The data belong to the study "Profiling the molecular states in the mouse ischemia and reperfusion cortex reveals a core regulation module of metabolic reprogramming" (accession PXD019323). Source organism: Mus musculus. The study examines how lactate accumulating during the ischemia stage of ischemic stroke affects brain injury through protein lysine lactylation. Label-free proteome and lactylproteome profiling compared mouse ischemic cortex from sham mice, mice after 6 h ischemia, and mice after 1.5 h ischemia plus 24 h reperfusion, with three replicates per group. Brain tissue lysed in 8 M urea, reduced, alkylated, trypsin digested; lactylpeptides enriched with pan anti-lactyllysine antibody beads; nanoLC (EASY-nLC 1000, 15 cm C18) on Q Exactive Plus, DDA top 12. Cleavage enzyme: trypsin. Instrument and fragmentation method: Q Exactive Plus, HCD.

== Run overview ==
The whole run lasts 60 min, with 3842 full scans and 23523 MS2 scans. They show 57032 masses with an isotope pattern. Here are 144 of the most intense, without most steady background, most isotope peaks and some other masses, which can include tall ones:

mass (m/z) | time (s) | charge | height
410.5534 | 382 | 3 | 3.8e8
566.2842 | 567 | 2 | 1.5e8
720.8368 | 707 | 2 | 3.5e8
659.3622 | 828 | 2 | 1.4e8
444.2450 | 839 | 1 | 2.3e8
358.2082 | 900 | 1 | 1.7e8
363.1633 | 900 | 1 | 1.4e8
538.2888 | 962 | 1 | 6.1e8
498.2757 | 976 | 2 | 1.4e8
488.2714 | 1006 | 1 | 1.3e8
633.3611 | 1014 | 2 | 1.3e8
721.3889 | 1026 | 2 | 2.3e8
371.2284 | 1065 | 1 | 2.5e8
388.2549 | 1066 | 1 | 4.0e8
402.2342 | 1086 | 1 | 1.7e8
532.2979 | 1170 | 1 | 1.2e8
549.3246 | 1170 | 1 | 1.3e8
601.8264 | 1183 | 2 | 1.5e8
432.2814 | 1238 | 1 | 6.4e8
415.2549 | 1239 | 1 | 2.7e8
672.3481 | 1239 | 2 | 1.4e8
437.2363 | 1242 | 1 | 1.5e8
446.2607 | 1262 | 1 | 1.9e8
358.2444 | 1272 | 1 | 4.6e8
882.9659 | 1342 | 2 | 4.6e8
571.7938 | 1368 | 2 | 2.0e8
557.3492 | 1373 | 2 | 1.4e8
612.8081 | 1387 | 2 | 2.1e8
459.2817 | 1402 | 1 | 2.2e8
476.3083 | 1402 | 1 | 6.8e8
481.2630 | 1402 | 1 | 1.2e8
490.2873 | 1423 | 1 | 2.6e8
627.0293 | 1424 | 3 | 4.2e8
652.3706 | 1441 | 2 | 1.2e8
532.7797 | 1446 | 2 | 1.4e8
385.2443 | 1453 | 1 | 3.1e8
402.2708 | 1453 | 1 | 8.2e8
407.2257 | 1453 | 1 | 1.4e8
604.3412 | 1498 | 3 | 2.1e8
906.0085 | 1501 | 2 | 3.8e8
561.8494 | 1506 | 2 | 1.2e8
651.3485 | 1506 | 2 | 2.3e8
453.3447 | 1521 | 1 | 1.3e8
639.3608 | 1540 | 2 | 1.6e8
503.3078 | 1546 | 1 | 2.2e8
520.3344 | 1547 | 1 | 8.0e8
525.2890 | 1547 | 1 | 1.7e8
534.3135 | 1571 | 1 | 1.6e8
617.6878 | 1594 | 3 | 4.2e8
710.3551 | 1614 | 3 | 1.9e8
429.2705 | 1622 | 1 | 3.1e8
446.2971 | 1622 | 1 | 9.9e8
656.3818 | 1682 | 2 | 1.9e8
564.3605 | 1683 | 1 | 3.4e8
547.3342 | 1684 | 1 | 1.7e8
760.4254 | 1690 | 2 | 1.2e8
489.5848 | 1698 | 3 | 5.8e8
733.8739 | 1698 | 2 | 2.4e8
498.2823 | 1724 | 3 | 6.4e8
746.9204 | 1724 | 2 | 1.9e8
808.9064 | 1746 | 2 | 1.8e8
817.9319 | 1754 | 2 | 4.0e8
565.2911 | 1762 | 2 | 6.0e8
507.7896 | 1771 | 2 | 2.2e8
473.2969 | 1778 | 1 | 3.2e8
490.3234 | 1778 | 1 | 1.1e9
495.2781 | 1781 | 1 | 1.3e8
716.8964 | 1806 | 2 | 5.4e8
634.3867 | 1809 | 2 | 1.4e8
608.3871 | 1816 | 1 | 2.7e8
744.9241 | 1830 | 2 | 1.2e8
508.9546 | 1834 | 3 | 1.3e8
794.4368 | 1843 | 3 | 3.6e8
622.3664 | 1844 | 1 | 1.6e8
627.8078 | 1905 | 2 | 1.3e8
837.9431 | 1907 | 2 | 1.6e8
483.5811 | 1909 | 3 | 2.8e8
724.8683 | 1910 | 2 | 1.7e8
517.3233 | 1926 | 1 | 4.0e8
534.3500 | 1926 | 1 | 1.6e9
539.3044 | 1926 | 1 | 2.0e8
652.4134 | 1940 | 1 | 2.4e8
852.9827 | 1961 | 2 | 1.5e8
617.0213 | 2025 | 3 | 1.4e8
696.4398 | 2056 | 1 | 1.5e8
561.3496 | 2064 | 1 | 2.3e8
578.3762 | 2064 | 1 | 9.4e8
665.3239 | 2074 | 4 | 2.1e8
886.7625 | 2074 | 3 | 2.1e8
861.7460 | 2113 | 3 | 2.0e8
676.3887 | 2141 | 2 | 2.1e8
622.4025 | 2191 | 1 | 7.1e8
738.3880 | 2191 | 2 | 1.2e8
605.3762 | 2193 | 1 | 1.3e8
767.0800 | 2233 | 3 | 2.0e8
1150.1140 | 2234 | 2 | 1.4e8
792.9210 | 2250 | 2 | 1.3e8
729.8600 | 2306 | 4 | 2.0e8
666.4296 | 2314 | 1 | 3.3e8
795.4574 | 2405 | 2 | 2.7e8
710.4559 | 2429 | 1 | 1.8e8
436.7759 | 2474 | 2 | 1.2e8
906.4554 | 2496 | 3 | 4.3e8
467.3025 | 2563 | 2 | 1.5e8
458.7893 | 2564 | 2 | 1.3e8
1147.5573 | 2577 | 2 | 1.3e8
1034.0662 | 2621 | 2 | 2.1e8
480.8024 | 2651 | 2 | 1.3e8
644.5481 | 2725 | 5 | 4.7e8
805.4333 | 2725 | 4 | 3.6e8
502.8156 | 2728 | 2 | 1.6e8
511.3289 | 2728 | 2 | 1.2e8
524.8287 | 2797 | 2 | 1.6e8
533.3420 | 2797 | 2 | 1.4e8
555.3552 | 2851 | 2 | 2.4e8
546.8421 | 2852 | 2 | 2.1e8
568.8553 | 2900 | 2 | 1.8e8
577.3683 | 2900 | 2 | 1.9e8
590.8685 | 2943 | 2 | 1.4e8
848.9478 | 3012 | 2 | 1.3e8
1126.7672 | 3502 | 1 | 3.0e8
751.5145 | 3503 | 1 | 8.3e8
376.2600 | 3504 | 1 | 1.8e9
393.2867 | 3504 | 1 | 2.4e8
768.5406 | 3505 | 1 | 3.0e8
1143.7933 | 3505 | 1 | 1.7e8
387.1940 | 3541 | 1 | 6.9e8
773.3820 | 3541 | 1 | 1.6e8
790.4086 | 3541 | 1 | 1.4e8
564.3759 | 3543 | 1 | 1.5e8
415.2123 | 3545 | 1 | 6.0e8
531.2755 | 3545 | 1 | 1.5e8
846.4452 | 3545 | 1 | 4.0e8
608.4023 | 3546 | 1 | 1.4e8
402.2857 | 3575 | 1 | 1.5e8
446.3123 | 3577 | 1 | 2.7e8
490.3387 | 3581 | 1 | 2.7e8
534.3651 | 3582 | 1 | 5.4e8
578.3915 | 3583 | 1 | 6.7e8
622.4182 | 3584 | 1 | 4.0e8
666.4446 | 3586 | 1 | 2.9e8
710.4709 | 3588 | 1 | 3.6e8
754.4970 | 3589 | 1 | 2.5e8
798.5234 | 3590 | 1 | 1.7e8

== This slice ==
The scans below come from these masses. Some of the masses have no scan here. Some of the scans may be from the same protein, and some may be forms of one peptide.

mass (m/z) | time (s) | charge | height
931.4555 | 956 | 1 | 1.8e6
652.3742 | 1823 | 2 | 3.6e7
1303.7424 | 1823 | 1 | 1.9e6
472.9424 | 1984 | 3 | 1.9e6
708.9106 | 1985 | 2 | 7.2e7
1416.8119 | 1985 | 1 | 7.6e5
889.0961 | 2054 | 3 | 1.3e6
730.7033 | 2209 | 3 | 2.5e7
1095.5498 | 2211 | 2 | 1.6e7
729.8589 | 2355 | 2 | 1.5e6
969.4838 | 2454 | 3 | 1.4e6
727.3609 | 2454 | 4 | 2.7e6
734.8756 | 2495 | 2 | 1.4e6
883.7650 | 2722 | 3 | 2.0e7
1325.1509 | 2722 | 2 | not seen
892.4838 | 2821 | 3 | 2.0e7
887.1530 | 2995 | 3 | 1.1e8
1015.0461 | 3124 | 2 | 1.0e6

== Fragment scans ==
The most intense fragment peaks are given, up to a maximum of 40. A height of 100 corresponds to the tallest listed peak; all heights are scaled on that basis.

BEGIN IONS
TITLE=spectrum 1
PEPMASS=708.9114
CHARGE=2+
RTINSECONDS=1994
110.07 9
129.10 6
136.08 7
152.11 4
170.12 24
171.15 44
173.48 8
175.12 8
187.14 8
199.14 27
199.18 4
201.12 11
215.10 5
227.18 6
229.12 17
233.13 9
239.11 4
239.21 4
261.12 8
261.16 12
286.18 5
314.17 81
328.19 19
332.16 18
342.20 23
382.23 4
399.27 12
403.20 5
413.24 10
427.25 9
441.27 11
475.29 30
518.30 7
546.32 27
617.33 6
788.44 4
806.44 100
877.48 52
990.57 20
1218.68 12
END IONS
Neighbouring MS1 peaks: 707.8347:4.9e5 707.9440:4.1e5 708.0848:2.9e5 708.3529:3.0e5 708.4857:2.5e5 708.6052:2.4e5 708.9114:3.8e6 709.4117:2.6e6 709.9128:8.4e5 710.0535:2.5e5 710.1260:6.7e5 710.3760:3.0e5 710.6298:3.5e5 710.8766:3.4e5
Peak annotations: {"y3": 261.16, "y4": 475.29, "y5": 546.32, "y7": 806.44, "y8": 877.48, "y9": 990.57, "y11": 1218.68, "b2": 199.14, "b3": 314.17, "b4": 427.25, "y1-H2O": 129.10, "a2": 171.15, "a3": 286.18, "int(LL-CO)": 199.18, "int(DL-CO)": 201.12, "int(VD)": 215.10, "int(LL)": 227.18, "int(DL)": 229.12, "int(PY-CO)": 233.13, "int(PY)": 261.12, "int(VDL)": 328.19, "int(APY)": 332.16, "int(DLL)": 342.20, "int(APYA)": 403.20, "int(DLLA)": 413.24, "int(VDLL)": 441.27, "Imm-Y": 136.08}
Possible peptides:
1) VVDLLAPYAK(+86.04)GGK [90%]

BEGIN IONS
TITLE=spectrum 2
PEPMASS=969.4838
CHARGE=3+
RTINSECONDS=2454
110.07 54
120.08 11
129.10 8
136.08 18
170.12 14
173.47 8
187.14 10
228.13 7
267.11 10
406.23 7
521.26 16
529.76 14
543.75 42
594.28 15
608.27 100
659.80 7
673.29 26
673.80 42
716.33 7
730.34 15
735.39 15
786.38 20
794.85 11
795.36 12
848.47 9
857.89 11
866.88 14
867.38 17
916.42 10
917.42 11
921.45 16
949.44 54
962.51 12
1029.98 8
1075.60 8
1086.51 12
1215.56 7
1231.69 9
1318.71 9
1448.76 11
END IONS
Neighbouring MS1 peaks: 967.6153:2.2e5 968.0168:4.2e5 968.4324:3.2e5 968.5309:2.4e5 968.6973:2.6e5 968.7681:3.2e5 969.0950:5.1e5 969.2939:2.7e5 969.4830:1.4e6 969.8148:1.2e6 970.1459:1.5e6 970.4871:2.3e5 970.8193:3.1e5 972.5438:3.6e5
Peak annotations: {"y4": 406.23, "y5": 521.26, "y6": 735.39, "y7": 848.47, "y8": 962.51, "y9": 1075.60, "y11": 1231.69, "y12": 1318.71, "b6": 673.29, "b7": 786.38, "b8": 949.44, "b9": 1086.51, "b9++": 543.75, "b10": 1215.56, "b10++": 608.27, "b11++": 673.80, "b12++": 730.34, "b13++": 794.85, "b15++": 866.88, "b16++": 916.42, "b18++": 1029.98, "y1-H2O": 129.10, "b15-H2O++": 857.89, "a8": 921.45, "int(IN)": 228.13, "int(HE)": 267.11, "Imm-H": 110.07, "Imm-Y": 136.08, "b13++ 13C": 795.36, "b15++ 13C": 867.38}
Possible peptides:
1) TREGNDLYHEMIESGVINLK(+86.04)DATSK [90%]

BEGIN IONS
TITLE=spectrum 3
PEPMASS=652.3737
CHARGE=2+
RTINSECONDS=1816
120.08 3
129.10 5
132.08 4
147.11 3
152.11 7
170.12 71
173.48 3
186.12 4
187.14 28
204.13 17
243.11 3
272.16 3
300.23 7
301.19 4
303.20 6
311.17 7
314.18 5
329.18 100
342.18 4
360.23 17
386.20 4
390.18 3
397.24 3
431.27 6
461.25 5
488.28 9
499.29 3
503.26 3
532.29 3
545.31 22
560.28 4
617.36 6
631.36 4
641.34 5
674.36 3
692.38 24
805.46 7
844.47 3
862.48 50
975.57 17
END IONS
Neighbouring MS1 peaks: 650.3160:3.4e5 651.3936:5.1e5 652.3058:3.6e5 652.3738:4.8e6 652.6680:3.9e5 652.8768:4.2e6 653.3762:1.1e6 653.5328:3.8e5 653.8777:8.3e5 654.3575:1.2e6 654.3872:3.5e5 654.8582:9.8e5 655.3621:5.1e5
Peak annotations: {"y1": 147.11, "y2": 204.13, "y3": 303.20, "y4": 360.23, "y5": 431.27, "y6": 488.28, "y7": 545.31, "y8": 692.38, "y9": 805.46, "y10": 862.48, "y11": 975.57, "b3": 329.18, "b5": 499.29, "y1-H2O": 129.10, "y2-H2O": 186.12, "b3-H2O": 311.17, "a3": 301.19, "int(GGAG)": 243.11, "int(GK(+86.04))": 272.16, "Imm-F": 120.08}
Possible peptides:
1) GGK(+86.04)IGLFGGAGVGK [90%]

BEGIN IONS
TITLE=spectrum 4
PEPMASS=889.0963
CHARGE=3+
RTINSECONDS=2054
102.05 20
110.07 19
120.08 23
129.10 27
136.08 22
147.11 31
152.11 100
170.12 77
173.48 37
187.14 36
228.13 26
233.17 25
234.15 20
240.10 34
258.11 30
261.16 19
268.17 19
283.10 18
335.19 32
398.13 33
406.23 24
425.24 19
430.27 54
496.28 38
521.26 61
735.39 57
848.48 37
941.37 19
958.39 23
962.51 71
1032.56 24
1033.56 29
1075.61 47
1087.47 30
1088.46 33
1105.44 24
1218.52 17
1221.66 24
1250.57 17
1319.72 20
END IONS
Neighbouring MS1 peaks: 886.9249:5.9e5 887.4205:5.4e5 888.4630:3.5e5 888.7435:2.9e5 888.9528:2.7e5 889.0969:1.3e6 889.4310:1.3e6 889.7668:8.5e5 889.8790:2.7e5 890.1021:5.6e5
Relative to scan 2, this peptide measures about 241.16 Da lighter. The peaks in common include that scan's y4, y5, y6, y7, y8 and y9.
Peak annotations: {"y1": 147.11, "y2": 234.15, "y3": 335.19, "y4": 406.23, "y5": 521.26, "y6": 735.39, "y7": 848.48, "y8": 962.51, "y9": 1075.61, "b8": 958.39, "b9": 1105.44, "b10": 1218.52, "y1-H2O": 129.10, "b3-H2O": 283.10, "b4-H2O": 398.13, "b8-NH3": 941.37, "a1": 102.05, "int(IN)": 228.13, "Imm-H": 110.07, "Imm-Y": 136.08}
Possible peptides:
1) EGNDLYHEM(+15.99)IESGVINLK(+86.04)DATSK [90%]

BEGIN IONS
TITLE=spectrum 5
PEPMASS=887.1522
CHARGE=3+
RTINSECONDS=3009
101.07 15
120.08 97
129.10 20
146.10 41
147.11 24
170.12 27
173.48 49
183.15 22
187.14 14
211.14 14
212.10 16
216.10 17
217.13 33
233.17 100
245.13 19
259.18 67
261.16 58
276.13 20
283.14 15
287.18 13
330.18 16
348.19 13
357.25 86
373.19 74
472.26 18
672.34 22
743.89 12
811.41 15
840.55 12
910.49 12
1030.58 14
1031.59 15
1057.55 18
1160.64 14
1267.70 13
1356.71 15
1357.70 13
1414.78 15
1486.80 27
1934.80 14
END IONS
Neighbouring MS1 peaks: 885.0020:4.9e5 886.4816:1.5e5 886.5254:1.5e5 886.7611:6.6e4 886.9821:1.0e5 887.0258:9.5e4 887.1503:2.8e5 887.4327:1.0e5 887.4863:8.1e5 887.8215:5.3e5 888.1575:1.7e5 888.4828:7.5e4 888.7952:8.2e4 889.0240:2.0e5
Peak annotations: {"y1": 147.11, "y3": 357.25, "y7": 840.55, "b2": 261.16, "b3": 348.19, "y1-H2O": 129.10, "b3-H2O": 330.18, "a2": 233.17, "int(QPF)": 373.19, "int(PFQV)": 472.26, "int(PFQVAE)": 672.34, "Imm-Q": 101.07, "Imm-F": 120.08}
Possible peptides:
1) FLSQPFQVAEVFTGHMGK(+86.04)LVPLK [35%]

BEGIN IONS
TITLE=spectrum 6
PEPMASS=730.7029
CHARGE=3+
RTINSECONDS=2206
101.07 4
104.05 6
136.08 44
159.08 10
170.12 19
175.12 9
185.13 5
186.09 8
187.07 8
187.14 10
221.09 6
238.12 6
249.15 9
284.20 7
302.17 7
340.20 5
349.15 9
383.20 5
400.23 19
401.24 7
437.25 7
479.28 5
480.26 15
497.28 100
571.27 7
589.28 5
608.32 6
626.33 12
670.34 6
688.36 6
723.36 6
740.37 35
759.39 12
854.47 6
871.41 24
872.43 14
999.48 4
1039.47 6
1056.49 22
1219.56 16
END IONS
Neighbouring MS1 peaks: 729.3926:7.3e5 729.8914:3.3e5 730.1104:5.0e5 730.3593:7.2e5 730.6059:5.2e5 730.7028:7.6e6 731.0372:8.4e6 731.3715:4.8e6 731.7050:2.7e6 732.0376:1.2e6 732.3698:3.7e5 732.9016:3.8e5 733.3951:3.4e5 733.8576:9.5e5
Peak annotations: {"y1": 175.12, "y4": 400.23, "y5": 497.28, "y5++": 249.15, "y6": 626.33, "y7": 740.37, "y8": 871.41, "y9": 999.48, "y10": 1056.49, "y11": 1219.56, "b2": 187.07, "b5": 589.28, "b6": 688.36, "b7": 759.39, "y5-NH3": 480.26, "y6-H2O": 608.32, "y10-NH3": 1039.47, "b5-H2O": 571.27, "b6-H2O": 670.34, "a2": 159.08, "int(AL)": 185.13, "int(GQ)": 186.09, "int(YG)": 221.09, "int(VAL)": 284.20, "int(SK(+86.04))": 302.17, "int(YGQ)": 349.15, "int(SK(+86.04)V)": 401.24, "Imm-Q": 101.07, "Imm-M": 104.05, "Imm-Y": 136.08}
Possible peptides:
1) DATSK(+86.04)VALVYGQMNEPPGAR [90%]

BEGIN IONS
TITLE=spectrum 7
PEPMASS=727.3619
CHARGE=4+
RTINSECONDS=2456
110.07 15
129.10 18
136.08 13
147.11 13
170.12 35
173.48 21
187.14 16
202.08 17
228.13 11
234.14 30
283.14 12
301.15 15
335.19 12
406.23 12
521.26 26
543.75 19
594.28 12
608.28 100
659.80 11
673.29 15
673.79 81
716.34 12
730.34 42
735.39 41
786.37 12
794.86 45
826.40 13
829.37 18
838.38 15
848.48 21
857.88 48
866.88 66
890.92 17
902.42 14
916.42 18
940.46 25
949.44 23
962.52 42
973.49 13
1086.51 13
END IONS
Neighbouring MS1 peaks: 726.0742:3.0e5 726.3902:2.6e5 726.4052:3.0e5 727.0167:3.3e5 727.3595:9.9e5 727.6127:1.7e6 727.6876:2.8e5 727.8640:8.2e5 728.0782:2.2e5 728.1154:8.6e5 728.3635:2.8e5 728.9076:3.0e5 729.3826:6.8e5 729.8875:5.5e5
Same neutral mass as scan 2, in a different charge state and at about the same time. Shared peaks include scan 2's b13++, b15++, b16++, y4, y5, y6, y7 and y8.
Peak annotations: {"y1": 147.11, "y2": 234.14, "y3": 335.19, "y4": 406.23, "y5": 521.26, "y6": 735.39, "y7": 848.48, "y8": 962.52, "b6": 673.29, "b7": 786.37, "b8": 949.44, "b9": 1086.51, "b9++": 543.75, "b10++": 608.28, "b11++": 673.79, "b12++": 730.34, "b13++": 794.86, "b14++": 838.38, "b15++": 866.88, "b16++": 916.42, "y1-H2O": 129.10, "b14-H2O++": 829.37, "b15-H2O++": 857.88, "int(IN)": 228.13, "Imm-H": 110.07, "Imm-Y": 136.08}
Possible peptides:
1) TREGNDLYHEMIESGVINLK(+86.04)DATSK [90%]

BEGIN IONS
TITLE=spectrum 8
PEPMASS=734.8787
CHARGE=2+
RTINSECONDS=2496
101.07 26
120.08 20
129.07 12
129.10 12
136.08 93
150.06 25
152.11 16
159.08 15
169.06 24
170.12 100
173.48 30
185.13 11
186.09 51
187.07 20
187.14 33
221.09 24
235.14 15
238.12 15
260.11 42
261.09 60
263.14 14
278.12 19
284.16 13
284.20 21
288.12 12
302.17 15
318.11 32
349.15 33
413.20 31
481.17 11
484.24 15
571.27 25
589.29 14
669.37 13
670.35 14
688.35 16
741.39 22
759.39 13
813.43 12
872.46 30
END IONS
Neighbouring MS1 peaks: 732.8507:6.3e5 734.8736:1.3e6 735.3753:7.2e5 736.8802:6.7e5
Relative to scan 6, the neutral mass is about 721.34 Da lighter. The peaks in common include that scan's b2, b5, b6 and b7.
Peak annotations: {"y1": 150.06, "y2": 278.12, "b2": 187.07, "b3": 288.12, "b5": 589.29, "b6": 688.35, "b7": 759.39, "y2-H2O": 260.11, "y2-NH3": 261.09, "y3-NH3": 318.11, "y4-NH3": 481.17, "b2-H2O": 169.06, "b5-H2O": 571.27, "b6-H2O": 670.35, "b7-H2O": 741.39, "a2": 159.08, "int(AL)": 185.13, "int(GQ)": 186.09, "int(YG)": 221.09, "int(VY-CO)": 235.14, "int(VY)": 263.14, "int(SK(+86.04)-H2O)": 284.16, "int(VAL)": 284.20, "int(SK(+86.04))": 302.17, "int(YGQ)": 349.15, "Imm-Q": 101.07, "Imm-Y": 136.08}
Possible peptides:
1) DATSK(+86.04)VALVYGQM [90%]

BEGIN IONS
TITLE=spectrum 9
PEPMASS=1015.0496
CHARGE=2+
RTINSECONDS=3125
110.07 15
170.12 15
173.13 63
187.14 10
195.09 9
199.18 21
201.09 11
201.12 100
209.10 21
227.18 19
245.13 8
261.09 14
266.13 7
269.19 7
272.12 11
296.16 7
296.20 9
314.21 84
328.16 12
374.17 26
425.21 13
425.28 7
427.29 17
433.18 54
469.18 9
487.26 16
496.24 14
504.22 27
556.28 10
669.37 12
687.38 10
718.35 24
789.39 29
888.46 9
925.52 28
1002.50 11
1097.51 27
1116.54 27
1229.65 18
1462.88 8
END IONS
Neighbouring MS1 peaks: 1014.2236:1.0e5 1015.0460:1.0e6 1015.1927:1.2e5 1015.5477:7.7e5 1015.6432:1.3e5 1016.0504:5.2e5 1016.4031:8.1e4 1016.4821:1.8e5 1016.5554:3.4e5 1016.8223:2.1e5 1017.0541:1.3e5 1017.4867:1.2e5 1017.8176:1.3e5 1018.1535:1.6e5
Peak annotations: {"y4": 433.18, "y5": 504.22, "y6": 718.35, "y7": 789.39, "y8": 888.46, "y9": 1002.50, "y10": 1116.54, "b2": 201.12, "b3": 314.21, "b4": 427.29, "b6": 687.38, "b3-H2O": 296.20, "b6-H2O": 669.37, "a2": 173.13, "int(HG)": 195.09, "int(LI-CO)": 199.18, "int(AH)": 209.10, "int(LI)": 227.18, "int(IM)": 245.13, "int(ME)": 261.09, "int(AHG)": 266.13, "int(NNV)": 328.16, "int(IME)": 374.17, "int(LIME)": 487.26, "Imm-H": 110.07}
Possible peptides:
1) TVLIMELINNVAK(+86.04)AHGGY [90%]

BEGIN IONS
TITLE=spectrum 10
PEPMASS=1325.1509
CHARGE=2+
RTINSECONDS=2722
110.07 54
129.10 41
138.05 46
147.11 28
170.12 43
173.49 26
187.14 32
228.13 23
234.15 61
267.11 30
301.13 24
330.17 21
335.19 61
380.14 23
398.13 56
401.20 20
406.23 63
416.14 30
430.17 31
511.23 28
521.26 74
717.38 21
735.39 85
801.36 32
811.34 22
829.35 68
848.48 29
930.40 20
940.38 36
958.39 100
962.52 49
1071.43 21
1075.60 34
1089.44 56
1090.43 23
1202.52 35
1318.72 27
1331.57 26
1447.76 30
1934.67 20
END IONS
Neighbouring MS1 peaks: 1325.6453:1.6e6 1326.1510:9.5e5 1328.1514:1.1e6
Against scan 4, the neutral mass is about 15.98 Da lighter. Shared peaks include scan 4's y2, y3, y4, y5, y6, y7, y8 and y9. Moved by the same mass: that scan's b9 to 1089.44, b10 to 1202.52.
Peak annotations: {"y1": 147.11, "y2": 234.15, "y3": 335.19, "y4": 406.23, "y5": 521.26, "y6": 735.39, "y7": 848.48, "y8": 962.52, "y9": 1075.60, "y12": 1318.72, "y13": 1447.76, "b4": 416.14, "b7": 829.35, "b8": 958.39, "b9": 1089.44, "b10": 1202.52, "b11": 1331.57, "y1-H2O": 129.10, "y6-H2O": 717.38, "b4-H2O": 398.13, "b7-H2O": 811.34, "b8-H2O": 940.38, "b9-H2O": 1071.43, "a7": 801.36, "a8": 930.40, "int(IN)": 228.13, "int(HE)": 267.11, "int(YH)": 301.13, "int(K(+86.04)D)": 330.17, "int(K(+86.04)DA)": 401.20, "int(YHE)": 430.17, "int(HEMI)": 511.23, "Imm-H": 110.07}
Possible peptides:
1) EGNDLYHEMIESGVINLK(+86.04)DATSK [90%]

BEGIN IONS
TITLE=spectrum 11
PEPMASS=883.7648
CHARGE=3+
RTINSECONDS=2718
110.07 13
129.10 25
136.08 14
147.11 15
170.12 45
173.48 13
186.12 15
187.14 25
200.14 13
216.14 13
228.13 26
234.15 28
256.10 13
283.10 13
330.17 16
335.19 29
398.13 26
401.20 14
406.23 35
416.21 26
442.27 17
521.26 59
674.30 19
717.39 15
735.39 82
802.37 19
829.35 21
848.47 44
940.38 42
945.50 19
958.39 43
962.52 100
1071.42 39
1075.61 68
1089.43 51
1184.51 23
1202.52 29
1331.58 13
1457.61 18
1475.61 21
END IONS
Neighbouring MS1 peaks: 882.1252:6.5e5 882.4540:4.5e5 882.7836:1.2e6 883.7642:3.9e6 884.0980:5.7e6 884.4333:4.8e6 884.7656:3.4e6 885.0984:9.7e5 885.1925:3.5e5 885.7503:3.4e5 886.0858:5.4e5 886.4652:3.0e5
The same neutral mass as scan 10, at another charge and at about the same time. The peaks in common include scan 10's y2, y3, y4, y5, y6, y7, y8 and y9.
Peak annotations: {"y1": 147.11, "y2": 234.15, "y3": 335.19, "y4": 406.23, "y5": 521.26, "y6": 735.39, "y7": 848.47, "y8": 962.52, "y9": 1075.61, "b7": 829.35, "b8": 958.39, "b9": 1089.43, "b10": 1202.52, "b13": 1475.61, "y1-H2O": 129.10, "y2-H2O": 216.14, "y6-H2O": 717.39, "y8-NH3": 945.50, "b3-H2O": 283.10, "b4-H2O": 398.13, "b8-H2O": 940.38, "b9-H2O": 1071.42, "b10-H2O": 1184.51, "b13-H2O": 1457.61, "int(IN-CO)": 200.14, "int(IN)": 228.13, "int(K(+86.04)D)": 330.17, "int(K(+86.04)DA)": 401.20, "int(NLK(+86.04))": 442.27, "Imm-H": 110.07, "Imm-Y": 136.08}
Possible peptides:
1) EGNDLYHEMIESGVINLK(+86.04)DATSK [90%]

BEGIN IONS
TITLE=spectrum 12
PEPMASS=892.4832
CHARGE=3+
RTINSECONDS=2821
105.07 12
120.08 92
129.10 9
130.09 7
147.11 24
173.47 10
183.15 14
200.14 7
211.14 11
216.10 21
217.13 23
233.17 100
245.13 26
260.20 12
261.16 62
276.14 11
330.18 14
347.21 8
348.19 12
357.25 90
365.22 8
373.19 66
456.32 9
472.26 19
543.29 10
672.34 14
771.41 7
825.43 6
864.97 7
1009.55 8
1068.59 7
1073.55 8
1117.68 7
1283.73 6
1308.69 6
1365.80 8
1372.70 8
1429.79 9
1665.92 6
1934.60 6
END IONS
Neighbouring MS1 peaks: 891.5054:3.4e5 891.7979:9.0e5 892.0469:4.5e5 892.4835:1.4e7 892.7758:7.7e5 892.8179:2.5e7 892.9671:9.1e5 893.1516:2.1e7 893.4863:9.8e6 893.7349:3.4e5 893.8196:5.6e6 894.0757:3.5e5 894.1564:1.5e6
Peak annotations: {"y1": 147.11, "y2": 260.20, "y3": 357.25, "y4": 456.32, "y12": 1429.79, "y15++": 864.97, "b2": 261.16, "b3": 348.19, "y1-H2O": 129.10, "y1-NH3": 130.09, "y10-CH4SO": 1117.68, "y12-CH4SO": 1365.80, "b3-H2O": 330.18, "a2": 233.17, "int(PL-CO)": 183.15, "int(PL)": 211.14, "int(SQ)": 216.10, "int(PF-CO)": 217.13, "int(PF)": 245.13, "int(FQ)": 276.14, "int(QPF)": 373.19, "int(PFQV)": 472.26, "int(PFQVA)": 543.29, "int(PFQVAE)": 672.34, "Imm-F": 120.08}
Possible peptides:
1) FLSQPFQVAEVFTGHM(+15.99)GK(+86.04)LVPLK [35%]

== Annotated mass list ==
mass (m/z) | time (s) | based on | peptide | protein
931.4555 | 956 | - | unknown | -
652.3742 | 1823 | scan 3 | GGK(+86.04)IGLFGGAGVGK | Atp5f1b
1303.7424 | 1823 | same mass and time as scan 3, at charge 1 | GGK(+86.04)IGLFGGAGVGK | Atp5f1b
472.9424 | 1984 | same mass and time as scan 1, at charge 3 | VVDLLAPYAK(+86.04)GGK | Atp5f1b
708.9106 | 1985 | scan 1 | VVDLLAPYAK(+86.04)GGK | Atp5f1b
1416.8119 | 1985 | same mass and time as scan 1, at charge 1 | VVDLLAPYAK(+86.04)GGK | Atp5f1b
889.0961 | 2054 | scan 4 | EGNDLYHEM(+15.99)IESGVINLK(+86.04)DATSK | Atp5f1b
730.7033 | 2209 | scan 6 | DATSK(+86.04)VALVYGQMNEPPGAR | Atp5f1b
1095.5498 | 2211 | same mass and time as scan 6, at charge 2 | DATSK(+86.04)VALVYGQMNEPPGAR | Atp5f1b
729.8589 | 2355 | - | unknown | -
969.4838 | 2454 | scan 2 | TREGNDLYHEMIESGVINLK(+86.04)DATSK | Atp5f1b
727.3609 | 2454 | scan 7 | TREGNDLYHEMIESGVINLK(+86.04)DATSK | Atp5f1b
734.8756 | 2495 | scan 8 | DATSK(+86.04)VALVYGQM | Atp5f1b
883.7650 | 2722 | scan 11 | EGNDLYHEMIESGVINLK(+86.04)DATSK | Atp5f1b
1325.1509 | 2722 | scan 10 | EGNDLYHEMIESGVINLK(+86.04)DATSK | Atp5f1b
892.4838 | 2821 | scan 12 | FLSQPFQVAEVFTGHM(+15.99)GK(+86.04)LVPLK (only a guess) | Atp5f1b, if the peptide is right
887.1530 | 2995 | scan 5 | FLSQPFQVAEVFTGHMGK(+86.04)LVPLK (only a guess) | Atp5f1b, if the peptide is right
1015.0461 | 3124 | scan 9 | TVLIMELINNVAK(+86.04)AHGGY | Atp5f1b

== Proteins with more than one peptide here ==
- Scans 1, 2, 3, 4, 6, 7, 8, 9, 10 and 11: 7 peptides of ATP synthase F(1) complex catalytic subunit beta, mitochondrial (Atp5f1b, P56480). These scans cover residues 189-230 and 240-279 of its 529 residues. Scans 5 and 12 may belong here too.